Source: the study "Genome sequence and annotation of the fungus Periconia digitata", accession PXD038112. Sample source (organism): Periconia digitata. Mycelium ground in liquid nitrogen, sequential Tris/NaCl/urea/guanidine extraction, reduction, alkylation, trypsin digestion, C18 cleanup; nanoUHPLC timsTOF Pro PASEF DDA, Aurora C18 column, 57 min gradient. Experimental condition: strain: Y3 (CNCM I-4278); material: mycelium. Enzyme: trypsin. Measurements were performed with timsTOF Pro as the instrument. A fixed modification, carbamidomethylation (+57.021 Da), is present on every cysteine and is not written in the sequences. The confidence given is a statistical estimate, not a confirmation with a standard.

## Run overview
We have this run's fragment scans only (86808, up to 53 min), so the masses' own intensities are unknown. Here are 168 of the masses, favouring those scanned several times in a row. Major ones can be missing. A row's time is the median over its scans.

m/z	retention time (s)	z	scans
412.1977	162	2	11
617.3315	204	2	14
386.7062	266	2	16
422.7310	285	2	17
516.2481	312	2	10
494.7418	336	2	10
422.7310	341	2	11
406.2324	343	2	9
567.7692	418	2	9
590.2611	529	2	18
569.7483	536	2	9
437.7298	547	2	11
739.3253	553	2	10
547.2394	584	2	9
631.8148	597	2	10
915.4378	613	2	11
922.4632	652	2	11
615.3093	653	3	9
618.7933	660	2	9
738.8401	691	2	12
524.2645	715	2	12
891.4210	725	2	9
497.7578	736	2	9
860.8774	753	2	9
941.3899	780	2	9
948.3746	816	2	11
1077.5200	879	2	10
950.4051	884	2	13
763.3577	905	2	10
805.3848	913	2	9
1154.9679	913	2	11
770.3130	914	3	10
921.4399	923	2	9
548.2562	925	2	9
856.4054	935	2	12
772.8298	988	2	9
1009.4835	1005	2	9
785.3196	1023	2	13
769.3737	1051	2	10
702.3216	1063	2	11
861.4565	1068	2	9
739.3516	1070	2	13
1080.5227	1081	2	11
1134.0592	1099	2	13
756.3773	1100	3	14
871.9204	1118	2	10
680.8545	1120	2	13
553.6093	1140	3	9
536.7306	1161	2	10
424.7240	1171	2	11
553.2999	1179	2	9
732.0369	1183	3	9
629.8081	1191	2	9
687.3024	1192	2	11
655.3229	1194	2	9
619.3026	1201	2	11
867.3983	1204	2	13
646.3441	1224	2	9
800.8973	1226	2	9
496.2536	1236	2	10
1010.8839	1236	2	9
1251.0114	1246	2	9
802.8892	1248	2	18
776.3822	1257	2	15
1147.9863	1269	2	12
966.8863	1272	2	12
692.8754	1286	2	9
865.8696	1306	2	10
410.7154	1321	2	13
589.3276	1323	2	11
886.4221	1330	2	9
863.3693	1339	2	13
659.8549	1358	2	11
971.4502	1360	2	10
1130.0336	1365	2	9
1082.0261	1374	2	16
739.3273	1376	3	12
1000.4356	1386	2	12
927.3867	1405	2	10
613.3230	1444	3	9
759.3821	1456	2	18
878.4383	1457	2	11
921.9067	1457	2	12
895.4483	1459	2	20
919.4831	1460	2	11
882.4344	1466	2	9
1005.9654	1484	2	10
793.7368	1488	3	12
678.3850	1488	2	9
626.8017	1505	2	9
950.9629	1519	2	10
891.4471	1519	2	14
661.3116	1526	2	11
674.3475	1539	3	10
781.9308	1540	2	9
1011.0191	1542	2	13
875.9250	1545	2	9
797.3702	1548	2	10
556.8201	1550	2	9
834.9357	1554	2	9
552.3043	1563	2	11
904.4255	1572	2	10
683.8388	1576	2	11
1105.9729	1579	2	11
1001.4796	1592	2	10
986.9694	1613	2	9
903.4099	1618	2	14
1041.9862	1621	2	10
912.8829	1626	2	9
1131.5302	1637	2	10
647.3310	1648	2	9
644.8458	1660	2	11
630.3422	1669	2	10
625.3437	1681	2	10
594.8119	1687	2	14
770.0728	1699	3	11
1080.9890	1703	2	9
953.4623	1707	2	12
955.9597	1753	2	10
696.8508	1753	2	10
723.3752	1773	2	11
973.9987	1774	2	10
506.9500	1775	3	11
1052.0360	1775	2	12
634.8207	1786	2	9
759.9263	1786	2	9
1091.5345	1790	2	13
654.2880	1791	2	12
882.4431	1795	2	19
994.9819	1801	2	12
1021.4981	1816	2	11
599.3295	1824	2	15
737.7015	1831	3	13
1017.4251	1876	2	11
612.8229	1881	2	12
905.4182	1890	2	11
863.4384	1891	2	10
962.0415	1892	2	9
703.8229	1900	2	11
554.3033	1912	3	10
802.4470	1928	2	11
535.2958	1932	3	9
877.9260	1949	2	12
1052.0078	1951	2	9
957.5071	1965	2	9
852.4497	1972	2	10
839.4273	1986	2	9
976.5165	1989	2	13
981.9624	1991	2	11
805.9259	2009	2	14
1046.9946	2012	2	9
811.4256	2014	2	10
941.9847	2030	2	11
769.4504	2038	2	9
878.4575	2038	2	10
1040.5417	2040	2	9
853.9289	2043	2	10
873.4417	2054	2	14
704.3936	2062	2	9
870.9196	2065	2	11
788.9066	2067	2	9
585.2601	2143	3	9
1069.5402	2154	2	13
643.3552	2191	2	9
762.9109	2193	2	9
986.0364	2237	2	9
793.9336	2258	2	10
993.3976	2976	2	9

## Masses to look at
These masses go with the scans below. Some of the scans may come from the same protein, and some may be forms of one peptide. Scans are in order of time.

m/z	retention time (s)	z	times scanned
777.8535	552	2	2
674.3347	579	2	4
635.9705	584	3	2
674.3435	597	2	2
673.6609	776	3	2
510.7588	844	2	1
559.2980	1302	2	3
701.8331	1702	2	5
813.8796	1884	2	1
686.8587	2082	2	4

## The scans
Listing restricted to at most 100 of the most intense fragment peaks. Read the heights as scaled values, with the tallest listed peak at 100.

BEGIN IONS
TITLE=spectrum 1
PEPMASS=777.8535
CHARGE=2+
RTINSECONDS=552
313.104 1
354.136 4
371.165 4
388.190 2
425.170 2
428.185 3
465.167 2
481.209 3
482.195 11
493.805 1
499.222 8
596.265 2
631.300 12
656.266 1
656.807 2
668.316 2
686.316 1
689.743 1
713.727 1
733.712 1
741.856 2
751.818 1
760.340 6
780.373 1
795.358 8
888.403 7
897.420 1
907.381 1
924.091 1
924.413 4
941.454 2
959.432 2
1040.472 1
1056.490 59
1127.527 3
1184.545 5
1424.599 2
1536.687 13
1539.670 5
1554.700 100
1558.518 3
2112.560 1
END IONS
Annotation:
  631.300 y5
  760.340 y6
  888.403 y7
  959.432 y8
  1056.490 y9
  1127.527 y10
  1184.545 y11
  656.807 y12^2
  371.165 b4
  428.185 b5
  499.222 b6
  924.413 b10
  354.136 b4-NH3
  481.209 b6-H2O
  482.195 b6-NH3
  907.381 b10-NH3
  1554.700 parent
Candidates:
#1 GGQQGAPAQEPTEER (prob. 99%)

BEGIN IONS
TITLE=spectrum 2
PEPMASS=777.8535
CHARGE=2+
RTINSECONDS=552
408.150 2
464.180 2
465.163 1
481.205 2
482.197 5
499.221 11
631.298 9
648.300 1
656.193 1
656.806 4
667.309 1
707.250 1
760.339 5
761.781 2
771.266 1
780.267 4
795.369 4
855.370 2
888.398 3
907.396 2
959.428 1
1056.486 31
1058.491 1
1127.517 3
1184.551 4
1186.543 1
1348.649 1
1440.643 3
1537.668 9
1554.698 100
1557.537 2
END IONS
Same precursor as scan 1 and at about the same time. Recurring here: that scan's y5, y6, y7, y8, y9, y10, y11 and y12^2.
Annotation:
  631.298 y5
  760.339 y6
  888.398 y7
  959.428 y8
  1056.486 y9
  1127.517 y10
  1184.551 y11
  656.806 y12^2
  1440.643 y13
  499.221 b6
  667.309 b8
  795.369 b9
  648.300 y12-NH3^2
  481.205 b6-H2O
  482.197 b6-NH3
  1554.698 parent
Candidates:
#1 GGQQGAPAQEPTEER (prob. 99%)

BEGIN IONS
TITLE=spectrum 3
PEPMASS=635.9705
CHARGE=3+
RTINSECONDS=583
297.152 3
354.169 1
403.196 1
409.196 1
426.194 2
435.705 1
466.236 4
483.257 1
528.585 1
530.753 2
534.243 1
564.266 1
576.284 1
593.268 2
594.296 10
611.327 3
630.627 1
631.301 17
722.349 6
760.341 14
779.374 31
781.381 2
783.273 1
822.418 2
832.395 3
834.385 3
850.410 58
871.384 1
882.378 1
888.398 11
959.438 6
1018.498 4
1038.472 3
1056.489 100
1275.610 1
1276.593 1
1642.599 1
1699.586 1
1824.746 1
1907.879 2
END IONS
Compared with scan 1, the neutral mass is about 351.20 Da heavier. Recurring here: scan 1's y5, y6, y7, y8 and y9. Shifted by that mass: that scan's b4 to 722.349 (b7 here), b5 to 779.374 (b8 here), b6 to 850.410 (b9 here), b10 to 1275.610 (b13 here).
Annotation:
  534.243 y4
  631.301 y5
  760.341 y6
  888.398 y7
  959.438 y8
  1056.489 y9
  564.266 y10^2
  466.236 b5
  594.296 b6
  722.349 b7
  779.374 b8
  850.410 b9
  1018.498 b11
  1275.610 b13
  1038.472 y9-H2O
  576.284 b6-H2O
  832.395 b9-H2O
  822.418 a9
  297.152 int(PAQ)
  426.194 int(PAQE)
Candidates:
#1 HLTGGQQGAPAQEPTEER (prob. 99%)

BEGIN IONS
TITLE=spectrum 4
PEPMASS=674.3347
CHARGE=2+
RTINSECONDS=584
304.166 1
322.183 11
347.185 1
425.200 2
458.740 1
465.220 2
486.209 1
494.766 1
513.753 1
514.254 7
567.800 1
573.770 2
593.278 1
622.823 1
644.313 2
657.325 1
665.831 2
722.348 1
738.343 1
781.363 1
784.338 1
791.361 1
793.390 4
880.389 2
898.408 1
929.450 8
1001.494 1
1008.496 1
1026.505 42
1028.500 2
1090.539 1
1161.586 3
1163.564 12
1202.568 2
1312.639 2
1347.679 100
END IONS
Annotation:
  347.185 y3
  929.450 y9
  465.220 y9^2
  1026.505 y10
  513.753 y10^2
  1163.564 y11
  322.183 b3
  1001.494 b10
  1008.496 y10-H2O
  573.770 y11-NH3^2
  665.831 parent-NH3^2
  1347.679 parent
  425.200 int(PPTE)
Candidates:
#1 ALHPPPTEASEAK (prob. 90%)

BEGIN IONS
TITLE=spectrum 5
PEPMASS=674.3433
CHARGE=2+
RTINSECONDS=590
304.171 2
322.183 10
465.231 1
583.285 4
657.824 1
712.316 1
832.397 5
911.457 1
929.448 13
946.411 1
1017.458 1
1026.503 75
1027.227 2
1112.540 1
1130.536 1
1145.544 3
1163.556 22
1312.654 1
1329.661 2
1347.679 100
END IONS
The same precursor as scan 4 and at about the same time. The peaks in common include scan 4's b3, y9, y9^2, y10 and y11.
Annotation:
  832.397 y8
  929.448 y9
  465.231 y9^2
  1026.503 y10
  1163.556 y11
  322.183 b3
  1130.536 b11
  1145.544 y11-H2O
  304.171 b3-H2O
  1347.679 parent
Candidates:
#1 ALHPPPTEASEAK (prob. 90%)

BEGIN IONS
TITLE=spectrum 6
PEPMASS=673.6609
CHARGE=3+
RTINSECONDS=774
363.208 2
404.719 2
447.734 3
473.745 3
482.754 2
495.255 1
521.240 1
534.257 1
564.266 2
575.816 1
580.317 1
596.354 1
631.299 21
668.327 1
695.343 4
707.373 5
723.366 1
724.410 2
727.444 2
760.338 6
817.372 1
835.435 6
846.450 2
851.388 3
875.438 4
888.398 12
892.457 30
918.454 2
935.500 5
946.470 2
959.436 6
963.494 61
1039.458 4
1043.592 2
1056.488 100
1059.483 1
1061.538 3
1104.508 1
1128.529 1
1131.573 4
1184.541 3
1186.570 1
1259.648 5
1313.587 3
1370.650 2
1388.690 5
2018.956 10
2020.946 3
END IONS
Against scan 3, this peptide measures about 113.07 Da heavier. Recurring here: scan 3's y5, y6, y7, y8, y9 and y10^2. Moved by the same mass: scan 3's b6 to 707.373 (b7 here), b7 to 835.435 (b8 here), b8 to 892.457 (b9 here), b9 to 963.494 (b10 here), b11 to 1131.573 (b12 here).
Annotation:
  631.299 y5
  760.338 y6
  888.398 y7
  959.436 y8
  1056.488 y9
  564.266 y10^2
  1184.541 y11
  707.373 b7
  835.435 b8
  892.457 b9
  963.494 b10
  1131.573 b12
  1259.648 b13
  1388.690 b14
  1039.458 y9-NH3
  875.438 b9-NH3
  946.470 b10-NH3
  935.500 a10
Candidates:
#1 LHLTGGQQGAPAQEPTEER (prob. 99%)

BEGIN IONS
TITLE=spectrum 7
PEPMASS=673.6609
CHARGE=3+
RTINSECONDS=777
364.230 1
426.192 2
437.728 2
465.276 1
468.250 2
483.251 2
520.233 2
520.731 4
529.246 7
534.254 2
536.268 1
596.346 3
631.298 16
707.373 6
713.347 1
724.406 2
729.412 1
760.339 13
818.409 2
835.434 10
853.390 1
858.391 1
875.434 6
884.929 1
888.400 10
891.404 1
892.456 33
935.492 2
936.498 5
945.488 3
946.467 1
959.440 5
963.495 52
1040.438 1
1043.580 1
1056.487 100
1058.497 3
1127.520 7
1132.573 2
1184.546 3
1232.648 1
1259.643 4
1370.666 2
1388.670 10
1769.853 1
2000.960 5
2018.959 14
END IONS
Same precursor as scan 6 and at about the same time. The peaks in common include scan 6's b13, b14, y5, y6, y7, y8, y9 and y11.
Annotation:
  534.254 y4
  631.298 y5
  760.339 y6
  888.400 y7
  959.440 y8
  1056.487 y9
  1127.520 y10
  1184.546 y11
  884.929 y17^2
  364.230 b3
  465.276 b4
  707.373 b7
  835.434 b8
  892.456 b9
  963.495 b10
  1259.643 b13
  1388.670 b14
  520.233 y9-NH3^2
  818.409 b8-NH3
  875.434 b9-NH3
  437.728 b9-H2O^2
  945.488 b10-H2O
  946.467 b10-NH3
  1370.666 b14-H2O
  935.492 a10
  2018.959 parent
  426.192 int(PAQE)
Candidates:
#1 LHLTGGQQGAPAQEPTEER (prob. 99%)

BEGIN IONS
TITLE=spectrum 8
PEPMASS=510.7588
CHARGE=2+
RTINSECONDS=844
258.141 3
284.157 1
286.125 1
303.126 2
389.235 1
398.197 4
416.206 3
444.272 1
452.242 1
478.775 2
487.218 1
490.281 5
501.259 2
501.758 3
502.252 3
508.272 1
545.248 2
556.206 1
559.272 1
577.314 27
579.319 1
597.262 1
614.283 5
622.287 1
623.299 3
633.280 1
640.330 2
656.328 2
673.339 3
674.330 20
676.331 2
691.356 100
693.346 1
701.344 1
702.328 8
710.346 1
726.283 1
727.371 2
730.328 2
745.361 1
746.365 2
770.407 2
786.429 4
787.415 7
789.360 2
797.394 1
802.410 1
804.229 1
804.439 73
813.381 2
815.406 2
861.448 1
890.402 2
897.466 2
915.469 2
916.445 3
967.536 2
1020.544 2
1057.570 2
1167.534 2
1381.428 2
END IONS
Annotation:
  389.235 y3
  490.281 y4
  577.314 y5
  691.356 y6
  804.439 y7
  745.361 b7
  258.141 y2-H2O
  673.339 y6-H2O
  674.330 y6-NH3
  786.429 y7-H2O
  787.415 y7-NH3
  501.758 parent-H2O^2
  303.126 int(NST)
Candidates:
#1 DTINSTLEK (prob. 99%)

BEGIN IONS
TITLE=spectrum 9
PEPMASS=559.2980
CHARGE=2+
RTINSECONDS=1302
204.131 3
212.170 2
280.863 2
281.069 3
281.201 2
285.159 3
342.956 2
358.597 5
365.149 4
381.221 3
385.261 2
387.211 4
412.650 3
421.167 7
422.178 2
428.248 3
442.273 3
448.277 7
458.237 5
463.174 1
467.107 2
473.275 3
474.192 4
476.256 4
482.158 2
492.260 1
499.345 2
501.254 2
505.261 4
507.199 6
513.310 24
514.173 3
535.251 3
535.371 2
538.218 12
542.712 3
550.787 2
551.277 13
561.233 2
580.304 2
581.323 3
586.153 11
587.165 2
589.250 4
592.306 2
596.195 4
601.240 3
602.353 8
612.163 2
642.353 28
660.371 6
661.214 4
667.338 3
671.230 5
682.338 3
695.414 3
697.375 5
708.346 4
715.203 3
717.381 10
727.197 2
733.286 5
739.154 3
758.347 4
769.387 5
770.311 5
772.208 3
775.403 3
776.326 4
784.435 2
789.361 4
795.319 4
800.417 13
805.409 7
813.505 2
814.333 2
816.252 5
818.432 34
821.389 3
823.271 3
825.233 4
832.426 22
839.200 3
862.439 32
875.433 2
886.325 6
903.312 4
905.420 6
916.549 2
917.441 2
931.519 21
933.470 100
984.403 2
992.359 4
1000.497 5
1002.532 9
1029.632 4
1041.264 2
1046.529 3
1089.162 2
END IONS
Annotation: -
Candidates: not identified

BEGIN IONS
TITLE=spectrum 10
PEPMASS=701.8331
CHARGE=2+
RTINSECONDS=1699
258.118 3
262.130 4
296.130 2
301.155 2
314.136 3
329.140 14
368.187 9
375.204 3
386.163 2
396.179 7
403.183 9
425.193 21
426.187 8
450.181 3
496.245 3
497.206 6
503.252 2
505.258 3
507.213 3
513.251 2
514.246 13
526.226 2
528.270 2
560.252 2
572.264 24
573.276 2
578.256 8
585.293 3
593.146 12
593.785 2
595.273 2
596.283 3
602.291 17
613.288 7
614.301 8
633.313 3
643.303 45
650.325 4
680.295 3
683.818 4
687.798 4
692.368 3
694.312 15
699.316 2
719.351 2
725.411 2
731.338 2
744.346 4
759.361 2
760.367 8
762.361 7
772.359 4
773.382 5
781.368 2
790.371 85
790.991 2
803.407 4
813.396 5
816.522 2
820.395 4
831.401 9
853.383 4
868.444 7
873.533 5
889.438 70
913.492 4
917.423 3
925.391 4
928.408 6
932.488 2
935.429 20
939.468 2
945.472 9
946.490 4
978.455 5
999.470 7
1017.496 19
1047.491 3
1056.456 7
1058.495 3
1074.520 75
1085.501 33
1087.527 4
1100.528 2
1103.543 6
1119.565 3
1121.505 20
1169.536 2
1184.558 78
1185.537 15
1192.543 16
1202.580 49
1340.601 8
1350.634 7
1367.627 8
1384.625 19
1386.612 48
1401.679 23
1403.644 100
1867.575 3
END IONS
Annotation:
  425.193 y3
  572.264 y4
  643.303 y5
  790.371 y6
  889.438 y7
  1017.496 y8
  1074.520 y9
  1202.580 y10
  329.140 b3
  386.163 b4
  613.288 b6
  760.367 b7
  831.401 b8
  978.455 b9
  772.359 y6-H2O
  999.470 y8-H2O
  1184.558 y10-H2O
  1185.537 y10-NH3
  497.206 b5-NH3
  595.273 b6-H2O
  813.396 b8-H2O
  301.155 a3
  585.293 a6
Candidates:
#1 AEQGQVFAFYDK (prob. 99%)

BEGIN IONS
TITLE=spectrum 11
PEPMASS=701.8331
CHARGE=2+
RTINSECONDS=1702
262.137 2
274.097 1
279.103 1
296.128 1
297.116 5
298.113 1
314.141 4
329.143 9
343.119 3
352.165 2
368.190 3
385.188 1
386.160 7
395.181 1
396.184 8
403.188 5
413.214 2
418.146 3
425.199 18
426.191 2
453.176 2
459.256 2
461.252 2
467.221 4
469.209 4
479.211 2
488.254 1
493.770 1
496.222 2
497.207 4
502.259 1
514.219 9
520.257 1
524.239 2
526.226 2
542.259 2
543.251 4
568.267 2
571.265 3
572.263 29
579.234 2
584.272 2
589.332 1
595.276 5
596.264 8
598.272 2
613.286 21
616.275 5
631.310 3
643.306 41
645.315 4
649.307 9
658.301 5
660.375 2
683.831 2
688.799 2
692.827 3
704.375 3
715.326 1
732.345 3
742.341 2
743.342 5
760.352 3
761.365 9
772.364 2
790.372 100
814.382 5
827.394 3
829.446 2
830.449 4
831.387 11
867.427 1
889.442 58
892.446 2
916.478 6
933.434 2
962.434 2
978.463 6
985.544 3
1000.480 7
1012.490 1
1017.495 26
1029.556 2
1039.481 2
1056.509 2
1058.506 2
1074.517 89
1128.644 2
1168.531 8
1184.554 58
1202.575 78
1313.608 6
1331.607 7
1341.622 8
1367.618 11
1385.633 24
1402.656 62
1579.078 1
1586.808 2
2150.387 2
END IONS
The same precursor as scan 10 and at about the same time. Recurring here: scan 10's y3, y4, y5, y6, y7, y8, y9 and y10.
Annotation:
  262.137 y2
  425.199 y3
  572.263 y4
  643.306 y5
  790.372 y6
  889.442 y7
  1017.495 y8
  1074.517 y9
  1202.575 y10
  1331.607 y11
  329.143 b3
  386.160 b4
  514.219 b5
  613.286 b6
  760.352 b7
  831.387 b8
  978.463 b9
  772.364 y6-H2O
  1000.480 y8-NH3
  1056.509 y9-H2O
  1184.554 y10-H2O
  1313.608 y11-H2O
  496.222 b5-H2O
  595.276 b6-H2O
  596.264 b6-NH3
  742.341 b7-H2O
  743.342 b7-NH3
  814.382 b8-NH3
  692.827 parent-H2O^2
  1402.656 parent
  314.141 int(QGQ)
Candidates:
#1 AEQGQVFAFYDK (prob. 99%)

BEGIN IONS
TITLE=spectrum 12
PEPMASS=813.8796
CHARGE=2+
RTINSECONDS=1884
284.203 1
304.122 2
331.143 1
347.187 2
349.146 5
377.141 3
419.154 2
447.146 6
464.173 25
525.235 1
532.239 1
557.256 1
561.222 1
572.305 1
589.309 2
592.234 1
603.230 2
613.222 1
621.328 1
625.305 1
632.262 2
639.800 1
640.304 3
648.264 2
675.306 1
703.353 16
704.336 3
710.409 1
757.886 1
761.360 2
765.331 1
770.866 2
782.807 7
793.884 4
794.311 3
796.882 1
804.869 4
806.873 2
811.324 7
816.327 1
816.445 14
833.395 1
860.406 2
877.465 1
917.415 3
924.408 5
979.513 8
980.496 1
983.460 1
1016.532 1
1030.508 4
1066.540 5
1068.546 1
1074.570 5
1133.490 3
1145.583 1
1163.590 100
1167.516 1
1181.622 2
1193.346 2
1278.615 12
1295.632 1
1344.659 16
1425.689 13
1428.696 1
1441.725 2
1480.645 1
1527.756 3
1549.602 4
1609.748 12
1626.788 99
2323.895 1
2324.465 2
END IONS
Annotation:
  347.187 y3
  589.309 y5
  703.353 y6
  816.445 y7
  979.513 y8
  1066.540 y9
  1163.590 y10
  1278.615 y11
  1425.689 y12
  349.146 b3
  464.173 b4
  561.222 b5
  648.264 b6
  811.324 b7
  924.408 b8
  1167.516 b10
  1480.645 b13
  1145.583 y10-H2O
  704.336 y12-H2O^2
  761.360 y13-H2O^2
  331.143 b3-H2O
  447.146 b4-NH3
  794.311 b7-NH3
  804.869 parent-H2O^2
  377.141 int(NFD)
Candidates:
#1 SNFDPSYINELAEK (prob. 99%)

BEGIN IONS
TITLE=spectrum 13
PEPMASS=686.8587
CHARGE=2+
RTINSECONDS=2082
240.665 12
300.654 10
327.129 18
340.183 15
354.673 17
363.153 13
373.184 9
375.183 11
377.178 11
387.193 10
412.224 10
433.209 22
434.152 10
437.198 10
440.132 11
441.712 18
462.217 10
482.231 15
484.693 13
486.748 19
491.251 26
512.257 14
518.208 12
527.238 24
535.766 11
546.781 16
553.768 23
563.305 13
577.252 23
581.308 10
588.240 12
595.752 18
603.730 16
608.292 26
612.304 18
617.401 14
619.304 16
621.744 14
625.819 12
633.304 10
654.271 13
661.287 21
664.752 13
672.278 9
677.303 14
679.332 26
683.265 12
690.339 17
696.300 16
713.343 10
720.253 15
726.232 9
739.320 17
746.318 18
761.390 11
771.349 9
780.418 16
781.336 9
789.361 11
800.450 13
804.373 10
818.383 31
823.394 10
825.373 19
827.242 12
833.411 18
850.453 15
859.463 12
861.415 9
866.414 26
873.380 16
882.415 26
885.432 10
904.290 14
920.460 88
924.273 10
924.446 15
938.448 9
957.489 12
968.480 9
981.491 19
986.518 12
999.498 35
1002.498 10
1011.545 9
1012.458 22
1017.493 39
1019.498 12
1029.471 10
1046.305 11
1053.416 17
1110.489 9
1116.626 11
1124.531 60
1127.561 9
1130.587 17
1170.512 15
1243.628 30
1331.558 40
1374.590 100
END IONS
Annotation:
  823.394 y8
  920.460 y9
  1130.587 y11
  340.183 b3
  780.418 b7
  968.480 b9
  1124.531 b11-H2O
Candidates:
#1 LEPLPETSTSSVL (prob. 80%)

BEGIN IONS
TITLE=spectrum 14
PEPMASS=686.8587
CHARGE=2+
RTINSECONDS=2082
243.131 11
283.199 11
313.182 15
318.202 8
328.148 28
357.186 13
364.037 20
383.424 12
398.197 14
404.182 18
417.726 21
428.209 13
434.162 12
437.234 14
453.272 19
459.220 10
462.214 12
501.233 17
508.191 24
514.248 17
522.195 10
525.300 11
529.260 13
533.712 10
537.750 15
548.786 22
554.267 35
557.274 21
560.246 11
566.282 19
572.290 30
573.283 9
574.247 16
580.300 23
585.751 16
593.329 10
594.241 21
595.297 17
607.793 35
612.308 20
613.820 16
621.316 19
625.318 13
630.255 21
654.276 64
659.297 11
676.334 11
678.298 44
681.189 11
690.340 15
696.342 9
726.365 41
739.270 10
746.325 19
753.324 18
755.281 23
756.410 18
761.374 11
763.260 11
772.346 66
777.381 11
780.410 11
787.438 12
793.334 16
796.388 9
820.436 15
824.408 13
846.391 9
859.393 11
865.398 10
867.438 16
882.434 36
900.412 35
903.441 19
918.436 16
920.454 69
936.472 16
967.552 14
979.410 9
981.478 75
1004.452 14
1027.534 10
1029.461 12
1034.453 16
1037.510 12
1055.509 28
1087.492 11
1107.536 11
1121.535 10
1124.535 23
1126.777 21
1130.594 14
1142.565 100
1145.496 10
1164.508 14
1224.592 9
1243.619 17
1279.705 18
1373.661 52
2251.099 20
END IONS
Annotation:
  318.202 y3
  920.454 y9
  1130.594 y11
  243.131 b2
  453.272 b4
  780.410 b7
  867.438 b8
  1055.509 b10
  1142.565 b11
  1037.510 b10-H2O
  1124.535 b11-H2O
  1027.534 a10
Candidates:
#1 LEPLPETSTSSVL (prob. 99%)

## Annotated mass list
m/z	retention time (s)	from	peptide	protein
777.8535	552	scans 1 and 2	GGQQGAPAQEPTEER	UDP-N-acetylglucosamine diphosphorylase (A0A9W4XT37)
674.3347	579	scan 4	ALHPPPTEASEAK	UDP-N-acetylglucosamine diphosphorylase (A0A9W4XT37)
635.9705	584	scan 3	HLTGGQQGAPAQEPTEER	UDP-N-acetylglucosamine diphosphorylase (A0A9W4XT37)
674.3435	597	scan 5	ALHPPPTEASEAK	UDP-N-acetylglucosamine diphosphorylase (A0A9W4XT37)
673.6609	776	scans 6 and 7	LHLTGGQQGAPAQEPTEER	UDP-N-acetylglucosamine diphosphorylase (A0A9W4XT37)
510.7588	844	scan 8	DTINSTLEK	UDP-N-acetylglucosamine diphosphorylase (A0A9W4XT37)
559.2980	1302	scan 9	unknown	-
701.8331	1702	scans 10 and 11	AEQGQVFAFYDK	UDP-N-acetylglucosamine diphosphorylase (A0A9W4XT37)
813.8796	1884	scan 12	SNFDPSYINELAEK	UDP-N-acetylglucosamine diphosphorylase (A0A9W4XT37)
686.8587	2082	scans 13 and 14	LEPLPETSTSSVL	UDP-N-acetylglucosamine diphosphorylase (A0A9W4XT37)

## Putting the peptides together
- Scans 1, 2, 3, 4, 5, 6, 7, 8, 10, 11, 12 and 14: 8 peptides of UDP-N-acetylglucosamine diphosphorylase (PDIGIT_LOCUS12813, A0A9W4XT37). These scans cover residues 6-33, 44-55 and 69-108 of its 512 residues. Scan 13 may belong here too.